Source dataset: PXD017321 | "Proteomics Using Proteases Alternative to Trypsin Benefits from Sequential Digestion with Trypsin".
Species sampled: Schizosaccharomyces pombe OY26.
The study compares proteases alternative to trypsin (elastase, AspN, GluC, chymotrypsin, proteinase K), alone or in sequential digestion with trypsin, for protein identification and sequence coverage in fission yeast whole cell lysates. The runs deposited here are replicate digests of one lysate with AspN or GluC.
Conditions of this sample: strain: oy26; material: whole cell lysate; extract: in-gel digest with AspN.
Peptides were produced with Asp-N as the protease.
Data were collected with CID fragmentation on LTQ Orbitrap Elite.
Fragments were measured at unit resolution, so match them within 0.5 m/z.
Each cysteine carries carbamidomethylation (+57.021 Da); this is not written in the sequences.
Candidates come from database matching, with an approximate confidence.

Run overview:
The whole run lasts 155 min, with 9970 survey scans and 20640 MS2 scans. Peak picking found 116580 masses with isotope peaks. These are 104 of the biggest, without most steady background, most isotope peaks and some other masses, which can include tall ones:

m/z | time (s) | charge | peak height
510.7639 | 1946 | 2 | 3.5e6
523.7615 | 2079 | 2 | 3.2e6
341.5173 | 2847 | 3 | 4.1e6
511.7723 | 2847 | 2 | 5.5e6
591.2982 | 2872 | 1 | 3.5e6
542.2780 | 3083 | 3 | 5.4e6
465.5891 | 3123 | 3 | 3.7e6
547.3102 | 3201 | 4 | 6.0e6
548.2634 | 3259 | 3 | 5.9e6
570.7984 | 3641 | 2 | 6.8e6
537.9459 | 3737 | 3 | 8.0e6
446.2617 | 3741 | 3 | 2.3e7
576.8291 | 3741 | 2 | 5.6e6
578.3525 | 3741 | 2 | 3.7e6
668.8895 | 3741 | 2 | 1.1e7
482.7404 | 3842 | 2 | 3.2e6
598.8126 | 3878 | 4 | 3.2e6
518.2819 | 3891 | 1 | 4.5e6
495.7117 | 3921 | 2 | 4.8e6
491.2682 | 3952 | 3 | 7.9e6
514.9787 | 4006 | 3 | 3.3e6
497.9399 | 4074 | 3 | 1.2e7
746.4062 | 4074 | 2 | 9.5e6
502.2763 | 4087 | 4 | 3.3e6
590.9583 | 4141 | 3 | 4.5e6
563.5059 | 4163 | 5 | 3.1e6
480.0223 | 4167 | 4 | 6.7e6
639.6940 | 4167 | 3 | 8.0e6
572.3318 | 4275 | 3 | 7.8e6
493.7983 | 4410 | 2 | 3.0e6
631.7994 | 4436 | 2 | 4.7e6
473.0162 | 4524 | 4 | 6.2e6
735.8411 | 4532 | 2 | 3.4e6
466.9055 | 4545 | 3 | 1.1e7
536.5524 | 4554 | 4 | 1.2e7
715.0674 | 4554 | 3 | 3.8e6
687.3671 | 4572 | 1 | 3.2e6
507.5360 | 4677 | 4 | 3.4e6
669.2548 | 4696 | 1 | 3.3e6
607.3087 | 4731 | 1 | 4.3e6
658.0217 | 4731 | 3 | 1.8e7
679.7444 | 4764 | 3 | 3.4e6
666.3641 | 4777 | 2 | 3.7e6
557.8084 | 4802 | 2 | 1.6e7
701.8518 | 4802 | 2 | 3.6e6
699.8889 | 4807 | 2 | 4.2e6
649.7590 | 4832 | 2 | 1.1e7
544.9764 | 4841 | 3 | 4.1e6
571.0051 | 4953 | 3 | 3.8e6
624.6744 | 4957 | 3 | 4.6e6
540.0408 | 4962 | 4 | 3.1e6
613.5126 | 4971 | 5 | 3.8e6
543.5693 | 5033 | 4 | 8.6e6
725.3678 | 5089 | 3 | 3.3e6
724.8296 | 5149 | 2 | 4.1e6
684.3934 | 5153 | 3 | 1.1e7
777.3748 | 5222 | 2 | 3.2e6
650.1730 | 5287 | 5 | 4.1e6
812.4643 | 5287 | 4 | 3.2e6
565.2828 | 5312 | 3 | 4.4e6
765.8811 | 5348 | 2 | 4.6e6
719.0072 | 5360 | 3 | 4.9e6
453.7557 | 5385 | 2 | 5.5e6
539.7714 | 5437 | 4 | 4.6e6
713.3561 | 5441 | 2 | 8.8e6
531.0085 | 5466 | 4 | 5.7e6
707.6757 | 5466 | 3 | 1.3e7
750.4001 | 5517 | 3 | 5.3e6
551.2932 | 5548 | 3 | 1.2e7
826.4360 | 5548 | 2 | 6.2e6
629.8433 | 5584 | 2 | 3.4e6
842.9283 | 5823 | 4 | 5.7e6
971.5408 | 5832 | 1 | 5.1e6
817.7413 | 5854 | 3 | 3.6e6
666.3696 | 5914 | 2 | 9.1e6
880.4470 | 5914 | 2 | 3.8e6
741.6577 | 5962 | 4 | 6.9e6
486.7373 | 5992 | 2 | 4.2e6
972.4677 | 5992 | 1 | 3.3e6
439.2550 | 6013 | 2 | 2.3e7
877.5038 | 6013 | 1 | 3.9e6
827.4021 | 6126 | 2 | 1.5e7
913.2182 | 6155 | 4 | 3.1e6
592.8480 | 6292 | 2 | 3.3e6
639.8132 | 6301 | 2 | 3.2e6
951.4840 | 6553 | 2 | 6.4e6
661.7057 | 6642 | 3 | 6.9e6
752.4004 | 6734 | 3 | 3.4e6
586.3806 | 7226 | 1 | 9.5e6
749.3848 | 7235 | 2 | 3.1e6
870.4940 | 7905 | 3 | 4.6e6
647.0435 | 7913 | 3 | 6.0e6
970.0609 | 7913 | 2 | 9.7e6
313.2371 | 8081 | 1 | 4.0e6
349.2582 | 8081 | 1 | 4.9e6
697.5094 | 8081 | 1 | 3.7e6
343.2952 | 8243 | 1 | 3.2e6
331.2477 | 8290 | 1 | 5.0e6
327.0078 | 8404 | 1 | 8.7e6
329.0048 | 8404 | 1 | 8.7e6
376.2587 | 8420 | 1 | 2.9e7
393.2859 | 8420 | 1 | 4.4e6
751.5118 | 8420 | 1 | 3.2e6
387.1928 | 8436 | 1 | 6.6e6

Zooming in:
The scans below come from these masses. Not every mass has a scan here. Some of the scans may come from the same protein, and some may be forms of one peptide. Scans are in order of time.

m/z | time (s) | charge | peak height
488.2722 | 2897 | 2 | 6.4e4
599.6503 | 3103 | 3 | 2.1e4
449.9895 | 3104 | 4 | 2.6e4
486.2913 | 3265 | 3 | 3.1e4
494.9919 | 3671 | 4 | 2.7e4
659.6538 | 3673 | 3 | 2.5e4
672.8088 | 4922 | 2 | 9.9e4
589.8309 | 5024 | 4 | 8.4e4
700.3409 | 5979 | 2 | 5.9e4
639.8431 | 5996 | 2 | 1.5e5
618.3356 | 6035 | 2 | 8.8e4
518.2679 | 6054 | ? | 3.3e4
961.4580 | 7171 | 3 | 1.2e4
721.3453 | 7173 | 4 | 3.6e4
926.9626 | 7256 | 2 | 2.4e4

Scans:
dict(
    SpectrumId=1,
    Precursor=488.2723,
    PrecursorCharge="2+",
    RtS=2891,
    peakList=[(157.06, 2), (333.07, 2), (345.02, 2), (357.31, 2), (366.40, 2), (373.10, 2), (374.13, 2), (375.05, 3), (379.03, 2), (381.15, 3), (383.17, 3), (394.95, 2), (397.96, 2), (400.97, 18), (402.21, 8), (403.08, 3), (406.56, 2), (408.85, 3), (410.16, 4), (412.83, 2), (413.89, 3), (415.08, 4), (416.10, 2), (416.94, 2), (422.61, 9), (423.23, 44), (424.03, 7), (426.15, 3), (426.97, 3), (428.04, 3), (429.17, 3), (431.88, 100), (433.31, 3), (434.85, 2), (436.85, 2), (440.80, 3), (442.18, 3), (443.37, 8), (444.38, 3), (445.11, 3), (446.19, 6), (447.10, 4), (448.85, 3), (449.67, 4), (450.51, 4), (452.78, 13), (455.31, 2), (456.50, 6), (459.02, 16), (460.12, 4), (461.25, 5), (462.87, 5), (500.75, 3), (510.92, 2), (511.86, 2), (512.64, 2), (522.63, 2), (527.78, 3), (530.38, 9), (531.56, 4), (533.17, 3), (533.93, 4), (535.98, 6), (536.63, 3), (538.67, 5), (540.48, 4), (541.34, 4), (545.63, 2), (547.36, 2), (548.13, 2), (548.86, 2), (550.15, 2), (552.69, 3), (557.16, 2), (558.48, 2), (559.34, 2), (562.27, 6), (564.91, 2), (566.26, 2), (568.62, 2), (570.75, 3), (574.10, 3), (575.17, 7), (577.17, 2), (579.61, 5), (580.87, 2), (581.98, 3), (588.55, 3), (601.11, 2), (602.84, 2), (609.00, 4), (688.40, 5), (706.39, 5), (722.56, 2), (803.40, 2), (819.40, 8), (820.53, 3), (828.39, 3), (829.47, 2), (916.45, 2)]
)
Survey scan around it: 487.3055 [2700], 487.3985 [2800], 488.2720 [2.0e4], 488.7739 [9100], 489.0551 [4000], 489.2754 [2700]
Peak identities: y4+ (446.19); y5+ +E (575.17); y7+ +PF (819.40); b3+ +RPF (400.97); b4+ +E (530.38); b6+ +SA (688.40); b7++ +R (422.61); b3-H2O+ (383.17); b4+ isotope (531.56); y7+ isotope (820.53)
Proposed peptide: RPFESARL
Posterior probability: 90%
From: Small ribosomal subunit protein uS4A (rps901, Q09757) (or a close relative)

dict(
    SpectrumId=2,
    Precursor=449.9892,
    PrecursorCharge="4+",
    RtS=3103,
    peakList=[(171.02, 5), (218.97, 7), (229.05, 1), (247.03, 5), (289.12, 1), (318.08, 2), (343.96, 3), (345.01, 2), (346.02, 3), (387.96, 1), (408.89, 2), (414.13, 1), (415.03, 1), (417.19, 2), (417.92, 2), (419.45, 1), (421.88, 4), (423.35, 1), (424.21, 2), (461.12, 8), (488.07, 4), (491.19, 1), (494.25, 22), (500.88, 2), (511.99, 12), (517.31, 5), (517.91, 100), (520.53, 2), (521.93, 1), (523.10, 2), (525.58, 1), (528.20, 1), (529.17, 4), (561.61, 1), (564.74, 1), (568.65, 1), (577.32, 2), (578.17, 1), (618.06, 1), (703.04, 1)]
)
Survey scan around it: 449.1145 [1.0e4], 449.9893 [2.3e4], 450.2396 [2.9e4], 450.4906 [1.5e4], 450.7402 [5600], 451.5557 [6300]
Peak identities: y9++ (577.32); y11+++ +VK (461.12); y12+++ +V (494.25); y13+++ +A (517.91); b2+ +DM (247.03); a2+ (218.97)
Proposed peptide: DMAVVKNSYLYHTKK
Posterior probability: 99%
From: Putative endoplasmic reticulum metallopeptidase 1 (erm1, O94702)

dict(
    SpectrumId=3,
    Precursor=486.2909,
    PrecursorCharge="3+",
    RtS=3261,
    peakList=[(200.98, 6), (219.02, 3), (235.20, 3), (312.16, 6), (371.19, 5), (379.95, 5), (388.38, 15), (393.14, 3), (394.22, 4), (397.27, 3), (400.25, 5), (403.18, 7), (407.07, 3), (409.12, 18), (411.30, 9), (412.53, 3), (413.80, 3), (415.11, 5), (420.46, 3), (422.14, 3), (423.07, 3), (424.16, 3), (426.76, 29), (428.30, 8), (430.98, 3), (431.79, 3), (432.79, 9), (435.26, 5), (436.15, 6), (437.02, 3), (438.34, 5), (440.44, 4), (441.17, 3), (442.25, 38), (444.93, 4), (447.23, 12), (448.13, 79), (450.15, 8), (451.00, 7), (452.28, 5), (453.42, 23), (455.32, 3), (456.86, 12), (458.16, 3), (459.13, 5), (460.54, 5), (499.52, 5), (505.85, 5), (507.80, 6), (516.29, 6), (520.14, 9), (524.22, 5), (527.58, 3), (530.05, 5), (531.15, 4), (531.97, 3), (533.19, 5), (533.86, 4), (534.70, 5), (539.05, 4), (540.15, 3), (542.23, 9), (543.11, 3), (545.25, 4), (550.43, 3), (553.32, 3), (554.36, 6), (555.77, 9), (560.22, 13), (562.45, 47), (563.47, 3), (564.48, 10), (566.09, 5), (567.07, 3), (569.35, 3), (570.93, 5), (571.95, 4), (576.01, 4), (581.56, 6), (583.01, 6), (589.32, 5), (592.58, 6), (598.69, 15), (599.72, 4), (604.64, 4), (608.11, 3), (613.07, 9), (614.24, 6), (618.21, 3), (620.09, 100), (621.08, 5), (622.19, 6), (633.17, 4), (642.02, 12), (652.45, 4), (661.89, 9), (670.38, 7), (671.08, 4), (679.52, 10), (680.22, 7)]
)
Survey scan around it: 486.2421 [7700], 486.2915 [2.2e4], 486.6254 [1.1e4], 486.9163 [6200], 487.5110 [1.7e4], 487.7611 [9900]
Peak identities: y7++ (409.12); y11+++ (448.13); b9++ (555.77); b10++ +K (620.09)
Proposed peptide: DQRLQSRIIKTV
Posterior probability: 65%
From: Eukaryotic peptide chain release factor subunit 1 (sup45, P79063), if the peptide is right

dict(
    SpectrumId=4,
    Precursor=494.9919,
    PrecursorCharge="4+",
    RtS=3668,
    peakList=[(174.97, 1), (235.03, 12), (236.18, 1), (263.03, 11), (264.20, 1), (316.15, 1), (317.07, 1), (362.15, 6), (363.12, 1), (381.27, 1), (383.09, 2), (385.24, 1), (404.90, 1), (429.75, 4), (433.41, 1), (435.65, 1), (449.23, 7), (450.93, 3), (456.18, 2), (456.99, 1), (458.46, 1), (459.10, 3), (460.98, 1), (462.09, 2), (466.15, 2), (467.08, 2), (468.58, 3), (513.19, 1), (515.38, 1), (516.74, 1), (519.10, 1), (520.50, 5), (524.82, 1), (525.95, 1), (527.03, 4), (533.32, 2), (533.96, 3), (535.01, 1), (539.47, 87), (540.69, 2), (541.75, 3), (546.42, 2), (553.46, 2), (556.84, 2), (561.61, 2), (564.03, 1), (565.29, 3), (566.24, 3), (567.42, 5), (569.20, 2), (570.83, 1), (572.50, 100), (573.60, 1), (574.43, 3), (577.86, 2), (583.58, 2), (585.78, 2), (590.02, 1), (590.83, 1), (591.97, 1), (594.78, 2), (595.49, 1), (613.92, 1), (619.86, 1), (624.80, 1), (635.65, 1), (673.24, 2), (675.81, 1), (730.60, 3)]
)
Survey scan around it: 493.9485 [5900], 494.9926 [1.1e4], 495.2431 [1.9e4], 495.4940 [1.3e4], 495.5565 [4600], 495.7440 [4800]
Peak identities: y10++ (566.24); y11++ +G (594.78); y16+++ (539.47); y17+++ +V (572.50); b2+ +DF (263.03); b3+ +V (362.15); a2+ (235.03); b3+ isotope (363.12)
Proposed peptide: DFVGVDGVGHYPSKASEGR
Posterior probability: 99%
From: Putative endoplasmic reticulum metallopeptidase 1 (erm1, O94702)

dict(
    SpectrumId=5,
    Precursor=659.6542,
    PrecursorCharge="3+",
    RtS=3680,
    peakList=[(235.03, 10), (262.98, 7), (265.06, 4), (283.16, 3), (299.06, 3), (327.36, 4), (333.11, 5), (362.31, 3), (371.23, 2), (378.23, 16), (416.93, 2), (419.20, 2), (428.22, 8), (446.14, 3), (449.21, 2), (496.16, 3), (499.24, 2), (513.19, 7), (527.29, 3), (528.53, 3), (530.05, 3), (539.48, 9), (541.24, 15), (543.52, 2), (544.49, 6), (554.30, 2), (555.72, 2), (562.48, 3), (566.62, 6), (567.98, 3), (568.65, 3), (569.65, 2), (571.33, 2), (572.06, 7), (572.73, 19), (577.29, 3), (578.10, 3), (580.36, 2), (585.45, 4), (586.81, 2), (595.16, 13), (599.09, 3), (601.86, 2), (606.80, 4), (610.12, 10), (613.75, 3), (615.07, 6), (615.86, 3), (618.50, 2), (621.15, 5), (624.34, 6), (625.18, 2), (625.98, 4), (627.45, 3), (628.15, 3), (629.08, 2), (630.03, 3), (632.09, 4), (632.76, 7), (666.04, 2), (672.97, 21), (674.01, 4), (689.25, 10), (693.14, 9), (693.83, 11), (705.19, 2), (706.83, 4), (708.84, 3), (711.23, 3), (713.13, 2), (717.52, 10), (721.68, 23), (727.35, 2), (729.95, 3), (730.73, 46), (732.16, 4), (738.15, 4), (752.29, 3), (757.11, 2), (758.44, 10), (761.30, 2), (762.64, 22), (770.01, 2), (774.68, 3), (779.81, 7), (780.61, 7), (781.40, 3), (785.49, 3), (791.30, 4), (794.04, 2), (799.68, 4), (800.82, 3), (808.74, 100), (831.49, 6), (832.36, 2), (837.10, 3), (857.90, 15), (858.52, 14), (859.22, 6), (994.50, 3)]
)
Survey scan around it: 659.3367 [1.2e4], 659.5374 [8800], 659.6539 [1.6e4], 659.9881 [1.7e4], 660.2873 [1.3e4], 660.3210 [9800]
Same neutral mass as scan 4, at another charge and at about the same time. Shared peaks include that scan's b3+, y11++, y16+++ and y17+++.
Peak identities: y8+ (831.49); y9+ +Y (994.50); y10+++ +H (378.23); y11++ +G (595.16); y13++ +GV (672.97); y14++ +D (730.73); y16+++ +GV (539.48); y17++ +V (857.90); y17+++ (572.73); b3+ +DFV (362.31); b4+ +G (419.20); a2+ (235.03); y16++ or b16++ (808.74); y8+ isotope (832.36)
Proposed peptide: DFVGVDGVGHYPSKASEGR
Posterior probability: 99%
From: Putative endoplasmic reticulum metallopeptidase 1 (erm1, O94702)

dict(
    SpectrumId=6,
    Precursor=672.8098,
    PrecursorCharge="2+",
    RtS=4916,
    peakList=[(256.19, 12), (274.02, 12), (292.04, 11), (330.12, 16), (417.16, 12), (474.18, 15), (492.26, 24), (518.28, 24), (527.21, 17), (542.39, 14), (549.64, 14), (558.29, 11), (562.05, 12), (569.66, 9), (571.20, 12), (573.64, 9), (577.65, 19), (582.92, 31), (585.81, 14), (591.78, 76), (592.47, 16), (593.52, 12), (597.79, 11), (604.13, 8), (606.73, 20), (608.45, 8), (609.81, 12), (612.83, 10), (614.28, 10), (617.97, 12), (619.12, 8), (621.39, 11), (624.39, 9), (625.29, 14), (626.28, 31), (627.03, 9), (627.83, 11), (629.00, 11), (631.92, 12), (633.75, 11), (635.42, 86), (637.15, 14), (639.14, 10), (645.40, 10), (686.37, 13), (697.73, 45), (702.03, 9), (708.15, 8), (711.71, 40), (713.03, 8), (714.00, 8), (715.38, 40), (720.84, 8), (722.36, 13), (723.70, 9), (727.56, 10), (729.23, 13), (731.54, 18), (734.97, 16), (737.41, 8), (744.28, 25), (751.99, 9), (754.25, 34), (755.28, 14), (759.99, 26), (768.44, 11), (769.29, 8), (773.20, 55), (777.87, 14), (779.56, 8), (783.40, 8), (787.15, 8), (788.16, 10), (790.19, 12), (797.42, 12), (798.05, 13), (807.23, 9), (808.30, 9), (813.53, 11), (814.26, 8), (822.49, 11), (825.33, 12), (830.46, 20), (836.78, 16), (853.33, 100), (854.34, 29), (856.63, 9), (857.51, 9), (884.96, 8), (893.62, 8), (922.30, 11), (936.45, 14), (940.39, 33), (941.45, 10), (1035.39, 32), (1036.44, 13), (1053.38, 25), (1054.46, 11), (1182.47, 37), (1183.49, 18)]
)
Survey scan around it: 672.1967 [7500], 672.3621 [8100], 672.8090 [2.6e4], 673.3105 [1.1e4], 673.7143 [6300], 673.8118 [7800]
Peak identities: y3+ +ESG (292.04); y5+ +SL (492.26); b5+ (625.29); b6+ +E (754.25); b7+ +V (853.33); b8+ +S (940.39); b9+ +L (1053.38); b10+ +E (1182.47); b10++ (591.78); b11++ +S (635.42); y3-H2O+ (274.02); y5-H2O+ (474.18); b6-NH3+ (737.41); b9-H2O+ (1035.39); b6+ isotope (755.28); b7+ isotope (854.34); b8+ isotope (941.45); b9+ isotope (1054.46); b10+ isotope (1183.49)
Proposed peptide: DIHQMEVSLESG
Posterior probability: 99%
From: Putative endoplasmic reticulum metallopeptidase 1 (erm1, O94702)

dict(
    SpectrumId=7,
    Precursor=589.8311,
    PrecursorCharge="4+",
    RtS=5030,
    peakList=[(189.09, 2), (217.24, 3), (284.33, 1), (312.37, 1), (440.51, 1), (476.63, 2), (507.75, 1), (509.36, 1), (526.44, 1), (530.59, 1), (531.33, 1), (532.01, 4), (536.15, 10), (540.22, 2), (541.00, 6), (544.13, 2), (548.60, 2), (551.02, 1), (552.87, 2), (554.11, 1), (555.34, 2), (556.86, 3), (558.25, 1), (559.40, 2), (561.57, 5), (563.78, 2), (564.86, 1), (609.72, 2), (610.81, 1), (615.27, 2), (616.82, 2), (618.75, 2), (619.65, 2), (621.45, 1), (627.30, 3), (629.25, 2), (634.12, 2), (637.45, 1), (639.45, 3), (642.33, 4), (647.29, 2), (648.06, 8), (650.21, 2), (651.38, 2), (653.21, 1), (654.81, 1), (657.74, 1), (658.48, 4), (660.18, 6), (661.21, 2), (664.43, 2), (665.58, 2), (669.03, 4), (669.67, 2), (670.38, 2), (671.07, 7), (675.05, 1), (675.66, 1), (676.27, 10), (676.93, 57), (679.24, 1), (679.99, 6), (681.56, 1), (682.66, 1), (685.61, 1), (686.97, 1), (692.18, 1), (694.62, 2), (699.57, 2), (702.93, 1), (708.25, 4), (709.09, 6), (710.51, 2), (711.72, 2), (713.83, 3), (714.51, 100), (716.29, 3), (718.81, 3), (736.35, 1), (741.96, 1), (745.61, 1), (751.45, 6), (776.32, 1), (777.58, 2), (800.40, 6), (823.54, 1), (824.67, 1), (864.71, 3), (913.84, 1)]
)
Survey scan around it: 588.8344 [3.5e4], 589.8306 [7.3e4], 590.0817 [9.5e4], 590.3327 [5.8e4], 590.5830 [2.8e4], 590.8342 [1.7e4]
Peak identities: y10++ (669.03); y17+++ (714.51); b2+ +DT (217.24); b11++ (639.45); a2+ (189.09); b17-H2O+++ or y16+++ (676.27)
Proposed peptide: DTLSNVKYVQEKKLIQRFF
Posterior probability: 90%
From: Eukaryotic peptide chain release factor subunit 1 (sup45, P79063)

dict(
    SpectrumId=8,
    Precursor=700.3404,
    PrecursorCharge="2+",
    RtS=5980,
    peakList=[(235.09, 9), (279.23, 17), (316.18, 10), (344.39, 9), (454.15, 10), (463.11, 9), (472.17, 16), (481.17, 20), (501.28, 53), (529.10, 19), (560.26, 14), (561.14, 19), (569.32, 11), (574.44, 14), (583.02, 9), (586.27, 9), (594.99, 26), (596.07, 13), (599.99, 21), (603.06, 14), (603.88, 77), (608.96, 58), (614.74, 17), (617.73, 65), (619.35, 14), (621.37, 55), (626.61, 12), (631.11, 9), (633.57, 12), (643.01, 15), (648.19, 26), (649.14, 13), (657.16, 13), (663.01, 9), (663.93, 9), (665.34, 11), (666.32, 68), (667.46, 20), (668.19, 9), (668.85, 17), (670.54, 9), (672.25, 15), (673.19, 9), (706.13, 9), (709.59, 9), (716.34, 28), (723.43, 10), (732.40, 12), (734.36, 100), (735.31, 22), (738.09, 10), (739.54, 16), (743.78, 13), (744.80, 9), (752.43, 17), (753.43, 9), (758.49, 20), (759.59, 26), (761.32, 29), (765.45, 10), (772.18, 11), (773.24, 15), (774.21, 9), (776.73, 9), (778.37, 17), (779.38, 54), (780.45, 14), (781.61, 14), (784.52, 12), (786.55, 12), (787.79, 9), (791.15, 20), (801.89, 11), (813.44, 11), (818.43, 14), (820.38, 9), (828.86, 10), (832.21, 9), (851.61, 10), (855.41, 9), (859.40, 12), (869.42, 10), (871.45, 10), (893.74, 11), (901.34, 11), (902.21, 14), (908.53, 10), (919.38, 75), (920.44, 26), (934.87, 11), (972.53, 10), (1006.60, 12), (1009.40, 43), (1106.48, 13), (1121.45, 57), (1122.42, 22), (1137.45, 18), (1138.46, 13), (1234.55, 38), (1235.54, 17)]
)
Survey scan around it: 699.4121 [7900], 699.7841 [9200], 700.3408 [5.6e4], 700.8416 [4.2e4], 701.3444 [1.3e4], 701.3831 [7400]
Peak identities: y2+ +LF (279.23); y4+ +SD (481.17); y6+ +GQ (666.32); y7+ +L (779.38); y8+ +E (908.53); y9+ +T (1009.40); y10+ +K (1137.45); b5+ (621.37); b6+ +L (734.36); b8+ +GQ (919.38); b10+ +SD (1121.45); b11+ +L (1234.55); b11++ (617.73); y7-H2O+ (761.32); b6-H2O+ (716.34); b8-H2O+ (901.34); a2+ (235.09); y6+ isotope (667.46); b6+ isotope (735.31); y7+ isotope (780.45); b8+ isotope (920.44); b10+ isotope (1122.42); y10+ isotope (1138.46); b11+ isotope (1235.54)
Proposed peptide: DFKTELGQSDLF
Posterior probability: 99%
From: Eukaryotic peptide chain release factor subunit 1 (sup45, P79063)

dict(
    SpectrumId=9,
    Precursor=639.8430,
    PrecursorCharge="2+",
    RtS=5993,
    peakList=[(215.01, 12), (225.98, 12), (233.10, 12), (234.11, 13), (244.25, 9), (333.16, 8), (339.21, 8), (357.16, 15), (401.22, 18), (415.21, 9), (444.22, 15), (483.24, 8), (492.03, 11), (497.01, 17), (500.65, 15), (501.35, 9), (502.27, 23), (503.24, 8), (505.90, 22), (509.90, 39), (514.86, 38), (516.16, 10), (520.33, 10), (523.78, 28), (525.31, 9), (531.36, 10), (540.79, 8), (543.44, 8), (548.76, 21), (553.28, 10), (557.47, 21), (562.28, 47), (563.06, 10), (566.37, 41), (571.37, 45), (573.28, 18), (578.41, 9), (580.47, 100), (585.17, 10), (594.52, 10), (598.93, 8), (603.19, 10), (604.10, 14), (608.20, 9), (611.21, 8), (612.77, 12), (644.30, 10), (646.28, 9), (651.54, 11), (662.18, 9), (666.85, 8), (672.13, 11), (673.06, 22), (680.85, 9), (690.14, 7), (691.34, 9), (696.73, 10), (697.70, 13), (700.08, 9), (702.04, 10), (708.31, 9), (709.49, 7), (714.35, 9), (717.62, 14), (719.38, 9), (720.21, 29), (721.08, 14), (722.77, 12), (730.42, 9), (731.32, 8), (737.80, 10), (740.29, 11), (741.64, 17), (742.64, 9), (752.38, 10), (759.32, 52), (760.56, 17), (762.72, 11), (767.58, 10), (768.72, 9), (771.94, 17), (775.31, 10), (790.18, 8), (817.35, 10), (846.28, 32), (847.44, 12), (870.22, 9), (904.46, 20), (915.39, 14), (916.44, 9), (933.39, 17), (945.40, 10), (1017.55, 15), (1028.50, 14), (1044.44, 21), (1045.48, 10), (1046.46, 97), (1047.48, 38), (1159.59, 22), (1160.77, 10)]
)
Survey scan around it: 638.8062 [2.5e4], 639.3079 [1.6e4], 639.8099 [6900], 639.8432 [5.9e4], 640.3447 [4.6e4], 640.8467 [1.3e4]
Peak identities: y2+ +LT (233.10); y5+ +SSL (520.33); b2+ +DK (244.25); b3+ +L (357.16); b4+ +S (444.22); b5+ +S (531.36); b6+ +D (646.28); b7+ +L (759.32); b8+ +S (846.28); b9+ +S (933.39); b10+ +L (1046.46); b11+ +L (1159.59); b11++ (580.47); y5-H2O+ (502.27); b2-H2O+ (225.98); b3-H2O+ (339.21); b9-H2O+ (915.39); b10-H2O+ (1028.50); b8+ isotope (847.44); b9-H2O+ isotope (916.44); b10+ isotope (1047.48); b11+ isotope (1160.77)
Proposed peptide: DKLSSDLSSLLT
Posterior probability: 99%
From: Putative endoplasmic reticulum metallopeptidase 1 (erm1, O94702)

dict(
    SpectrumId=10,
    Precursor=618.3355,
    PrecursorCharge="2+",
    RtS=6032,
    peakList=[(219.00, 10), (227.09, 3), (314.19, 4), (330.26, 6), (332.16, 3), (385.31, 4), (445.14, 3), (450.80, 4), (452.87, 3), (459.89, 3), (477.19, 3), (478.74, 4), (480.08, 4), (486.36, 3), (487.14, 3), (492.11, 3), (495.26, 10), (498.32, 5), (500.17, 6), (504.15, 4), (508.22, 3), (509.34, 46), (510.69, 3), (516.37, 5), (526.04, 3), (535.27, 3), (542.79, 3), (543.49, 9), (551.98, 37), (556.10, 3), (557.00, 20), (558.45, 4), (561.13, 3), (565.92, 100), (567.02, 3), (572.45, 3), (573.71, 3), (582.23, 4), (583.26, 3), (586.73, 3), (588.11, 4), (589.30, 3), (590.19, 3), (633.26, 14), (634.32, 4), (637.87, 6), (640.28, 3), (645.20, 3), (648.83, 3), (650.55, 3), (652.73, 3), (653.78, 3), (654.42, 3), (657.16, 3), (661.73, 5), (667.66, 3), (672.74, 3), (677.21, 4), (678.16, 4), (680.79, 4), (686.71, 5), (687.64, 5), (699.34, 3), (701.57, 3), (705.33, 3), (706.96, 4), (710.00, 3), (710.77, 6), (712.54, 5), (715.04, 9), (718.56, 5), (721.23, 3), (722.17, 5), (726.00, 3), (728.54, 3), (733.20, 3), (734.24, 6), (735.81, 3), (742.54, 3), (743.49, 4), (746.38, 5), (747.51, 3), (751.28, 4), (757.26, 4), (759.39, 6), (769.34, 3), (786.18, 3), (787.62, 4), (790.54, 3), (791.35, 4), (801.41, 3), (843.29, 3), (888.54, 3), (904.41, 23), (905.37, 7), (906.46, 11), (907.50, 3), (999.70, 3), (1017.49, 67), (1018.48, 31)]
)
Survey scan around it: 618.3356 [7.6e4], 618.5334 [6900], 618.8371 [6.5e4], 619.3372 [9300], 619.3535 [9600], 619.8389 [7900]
Peak identities: y2+ +LS (219.00); y3+ +I (332.16); y7+ (759.39); y8+ +F (906.46); b4+ (477.19); b5+ +R (633.26); b6+ +T (734.24); b7+ +G (791.35); b8+ +L (904.41); b9+ +I (1017.49); b9++ (509.34); b10++ +L (565.92); y3-H2O+ (314.19); y10-H2O++ (551.98); b10-H2O++ (557.00); b5+ isotope (634.32); b8+ isotope (905.37); y8+ isotope (907.50); b9+ isotope (1018.48)
Proposed peptide: DDVFRTGLILS
Posterior probability: 99%
From: Putative endoplasmic reticulum metallopeptidase 1 (erm1, O94702)

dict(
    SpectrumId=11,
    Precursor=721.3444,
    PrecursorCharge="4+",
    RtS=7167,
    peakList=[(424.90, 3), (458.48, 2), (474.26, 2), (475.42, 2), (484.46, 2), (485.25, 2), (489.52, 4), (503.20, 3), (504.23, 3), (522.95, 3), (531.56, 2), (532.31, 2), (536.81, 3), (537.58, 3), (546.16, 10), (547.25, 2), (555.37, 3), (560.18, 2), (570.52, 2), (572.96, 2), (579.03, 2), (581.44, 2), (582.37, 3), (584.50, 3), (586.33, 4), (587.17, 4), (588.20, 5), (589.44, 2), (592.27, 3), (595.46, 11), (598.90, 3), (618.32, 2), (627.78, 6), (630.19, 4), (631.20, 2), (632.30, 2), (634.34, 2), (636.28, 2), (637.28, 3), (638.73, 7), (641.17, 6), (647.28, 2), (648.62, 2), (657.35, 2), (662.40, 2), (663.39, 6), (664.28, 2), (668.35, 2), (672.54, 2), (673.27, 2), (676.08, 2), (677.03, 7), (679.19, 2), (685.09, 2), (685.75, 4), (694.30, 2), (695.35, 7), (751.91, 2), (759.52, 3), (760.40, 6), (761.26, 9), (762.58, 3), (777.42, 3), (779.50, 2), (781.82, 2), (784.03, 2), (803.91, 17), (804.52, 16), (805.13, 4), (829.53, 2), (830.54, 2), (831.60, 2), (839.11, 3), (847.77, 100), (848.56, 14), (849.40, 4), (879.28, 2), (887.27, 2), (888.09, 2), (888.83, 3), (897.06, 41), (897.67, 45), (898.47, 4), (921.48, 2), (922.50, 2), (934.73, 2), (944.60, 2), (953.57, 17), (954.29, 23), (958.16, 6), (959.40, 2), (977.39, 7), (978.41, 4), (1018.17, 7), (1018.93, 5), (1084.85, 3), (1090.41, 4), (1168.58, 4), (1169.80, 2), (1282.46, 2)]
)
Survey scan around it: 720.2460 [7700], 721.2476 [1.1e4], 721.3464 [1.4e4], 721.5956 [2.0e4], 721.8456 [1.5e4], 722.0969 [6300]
Peak identities: y13++ (803.91); y14++ +S (847.77); y15++ +V (897.06); y16++ +L (953.57); b6+ (588.20); b9+ +EME (977.39); b10+ +L (1090.41); b10++ (546.16); b11++ +V (595.46); b15++ (804.52); b9+ isotope (978.41)
Proposed peptide: DKDTGAEMELVSSMLLSEWLAEHYK
Posterior probability: 90%
From: Eukaryotic peptide chain release factor subunit 1 (sup45, P79063)

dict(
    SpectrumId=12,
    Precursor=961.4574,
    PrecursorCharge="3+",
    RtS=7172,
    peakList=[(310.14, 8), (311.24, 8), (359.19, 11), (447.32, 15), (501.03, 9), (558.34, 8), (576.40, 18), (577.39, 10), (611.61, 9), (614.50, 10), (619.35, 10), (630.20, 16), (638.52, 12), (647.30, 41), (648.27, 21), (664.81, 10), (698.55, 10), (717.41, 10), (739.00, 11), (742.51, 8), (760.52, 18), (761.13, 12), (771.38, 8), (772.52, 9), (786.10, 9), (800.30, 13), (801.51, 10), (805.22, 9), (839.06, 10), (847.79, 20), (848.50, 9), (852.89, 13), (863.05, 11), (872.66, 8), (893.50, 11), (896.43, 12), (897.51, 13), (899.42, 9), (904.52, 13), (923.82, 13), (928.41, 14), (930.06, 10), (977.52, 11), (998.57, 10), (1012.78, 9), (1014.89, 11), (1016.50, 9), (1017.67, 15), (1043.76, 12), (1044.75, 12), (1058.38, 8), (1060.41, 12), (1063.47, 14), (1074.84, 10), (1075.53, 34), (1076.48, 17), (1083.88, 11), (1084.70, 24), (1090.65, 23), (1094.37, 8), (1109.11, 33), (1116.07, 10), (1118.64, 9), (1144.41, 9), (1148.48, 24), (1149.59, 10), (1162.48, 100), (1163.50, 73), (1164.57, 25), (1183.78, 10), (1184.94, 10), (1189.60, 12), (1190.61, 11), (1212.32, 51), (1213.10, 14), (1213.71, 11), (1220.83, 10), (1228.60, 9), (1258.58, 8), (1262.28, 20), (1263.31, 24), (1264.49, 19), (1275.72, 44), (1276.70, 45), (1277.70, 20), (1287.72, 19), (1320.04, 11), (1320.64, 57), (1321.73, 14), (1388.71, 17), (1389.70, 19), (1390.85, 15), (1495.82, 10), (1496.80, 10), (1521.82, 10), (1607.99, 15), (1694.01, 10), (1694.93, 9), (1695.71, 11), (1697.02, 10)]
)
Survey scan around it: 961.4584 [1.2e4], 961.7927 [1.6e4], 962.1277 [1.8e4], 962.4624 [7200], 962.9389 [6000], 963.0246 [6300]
The same neutral mass as scan 11, at another charge and at about the same time. Shared peaks include scan 11's b9+, b10+ and y14++.
Peak identities: y2+ +YK (310.14); y3+ +H (447.32); y4+ +E (576.40); y5+ +A (647.30); y8+ +EWL (1075.53); y9+ +S (1162.48); y10+ +L (1275.72); y11+ +L (1388.71); y14+ +SSM (1694.01); y14++ (847.79); y18++ (1083.88); y19++ +E (1148.48); y20++ +A (1183.78); y21++ +G (1212.32); b3+ +DKD (359.19); b7+ (717.41); b8+ +M (848.50); b9+ +E (977.52); b10+ +L (1090.65); b11+ +V (1189.60); b12+ +S (1276.70); b15+ +SML (1607.99); b17++ +LS (904.52); b20++ +EWL (1118.64); y4-H2O+ (558.34); y6+ or y12++ (760.52); y5+ isotope (648.27); y8+ isotope (1076.48); y9+ isotope (1163.50); b11+ isotope (1190.61); b12+ isotope (1277.70); y11+ isotope (1389.70); y14+ isotope (1694.93)
Proposed peptide: DKDTGAEMELVSSMLLSEWLAEHYK
Posterior probability: 99%
From: Eukaryotic peptide chain release factor subunit 1 (sup45, P79063)

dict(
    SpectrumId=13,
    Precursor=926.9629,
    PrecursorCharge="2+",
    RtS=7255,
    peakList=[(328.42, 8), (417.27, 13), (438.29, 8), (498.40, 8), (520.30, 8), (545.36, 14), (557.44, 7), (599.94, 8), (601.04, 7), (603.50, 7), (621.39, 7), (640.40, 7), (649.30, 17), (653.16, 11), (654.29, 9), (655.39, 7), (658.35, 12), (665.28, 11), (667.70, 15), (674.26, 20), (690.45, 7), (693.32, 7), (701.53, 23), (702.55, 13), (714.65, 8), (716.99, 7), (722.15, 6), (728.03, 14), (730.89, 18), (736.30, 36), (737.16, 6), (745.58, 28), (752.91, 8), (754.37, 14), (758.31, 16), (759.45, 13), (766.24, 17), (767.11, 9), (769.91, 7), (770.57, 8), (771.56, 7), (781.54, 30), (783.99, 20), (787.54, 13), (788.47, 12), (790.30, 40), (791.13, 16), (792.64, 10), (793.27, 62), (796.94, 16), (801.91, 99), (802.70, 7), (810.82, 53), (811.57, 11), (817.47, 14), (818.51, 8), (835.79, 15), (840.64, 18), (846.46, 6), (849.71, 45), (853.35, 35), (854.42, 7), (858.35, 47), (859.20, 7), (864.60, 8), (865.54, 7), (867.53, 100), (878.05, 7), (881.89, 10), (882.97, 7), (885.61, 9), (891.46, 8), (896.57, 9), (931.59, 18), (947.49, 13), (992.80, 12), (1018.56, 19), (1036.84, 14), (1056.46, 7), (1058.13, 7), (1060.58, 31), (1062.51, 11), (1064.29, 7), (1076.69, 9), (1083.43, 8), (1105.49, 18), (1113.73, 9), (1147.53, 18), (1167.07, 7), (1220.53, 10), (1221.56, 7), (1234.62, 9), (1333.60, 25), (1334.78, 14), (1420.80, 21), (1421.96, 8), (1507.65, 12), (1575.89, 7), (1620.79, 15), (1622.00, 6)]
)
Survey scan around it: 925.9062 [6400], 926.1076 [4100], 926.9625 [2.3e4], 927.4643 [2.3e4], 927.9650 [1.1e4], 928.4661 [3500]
Compared with scan 9, this peptide measures about 574.24 Da heavier. Shared peaks include scan 9's y5+. Moved by the same mass: that scan's b3+ to 931.59 (b9+ here), b4+ to 1018.56 (b10+ here), b5+ to 1105.49 (b11+ here), b6+ to 1220.53 (b12+ here), b7+ to 1333.60 (b13+ here).
Peak identities: y5+ (520.30); b7+ (690.45); b9+ +KL (931.59); b10+ +S (1018.56); b11+ +S (1105.49); b12+ +D (1220.53); b13+ +L (1333.60); b14+ +S (1420.80); b15+ +S (1507.65); b16+ +L (1620.79); b16++ (810.82); b17++ +L (867.53); b6-H2O+ (557.44); y15++ or a8+ (790.30); b12+ isotope (1221.56); b13+ isotope (1334.78); b14+ isotope (1421.96)
Proposed peptide: DSAPGFDKLSSDLSSLLT
Posterior probability: 99%
From: Putative endoplasmic reticulum metallopeptidase 1 (erm1, O94702)

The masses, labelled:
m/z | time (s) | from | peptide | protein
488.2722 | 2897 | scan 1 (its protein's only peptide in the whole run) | RPFESARL | rps901 (or a close relative) (rests on one peptide)
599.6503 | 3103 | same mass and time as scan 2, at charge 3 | DMAVVKNSYLYHTKK | erm1
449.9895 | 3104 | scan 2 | DMAVVKNSYLYHTKK | erm1
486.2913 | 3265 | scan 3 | DQRLQSRIIKTV (uncertain) | sup45, if the peptide is right
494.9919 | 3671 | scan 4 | DFVGVDGVGHYPSKASEGR | erm1
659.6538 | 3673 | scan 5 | DFVGVDGVGHYPSKASEGR | erm1
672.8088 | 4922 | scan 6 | DIHQMEVSLESG | erm1
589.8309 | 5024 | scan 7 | DTLSNVKYVQEKKLIQRFF | sup45
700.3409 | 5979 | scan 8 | DFKTELGQSDLF | sup45
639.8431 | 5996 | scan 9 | DKLSSDLSSLLT | erm1
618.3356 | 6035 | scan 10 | DDVFRTGLILS | erm1
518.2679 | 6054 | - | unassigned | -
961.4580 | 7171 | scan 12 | DKDTGAEMELVSSMLLSEWLAEHYK | sup45
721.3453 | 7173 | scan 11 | DKDTGAEMELVSSMLLSEWLAEHYK | sup45
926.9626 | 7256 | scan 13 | DSAPGFDKLSSDLSSLLT | erm1

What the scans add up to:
- Scans 2, 4, 5, 6, 9, 10 and 13: 6 peptides of Putative endoplasmic reticulum metallopeptidase 1 (erm1, O94702). These scans cover residues 106-117, 269-279, 296-310, 631-648 and 769-787 of its 822 residues.
- Scans 7, 8, 11 and 12: 3 peptides of Eukaryotic peptide chain release factor subunit 1 (sup45, P79063). These scans cover residues 228-239, 270-288 and 358-382 of its 433 residues. Scan 3 may belong here too.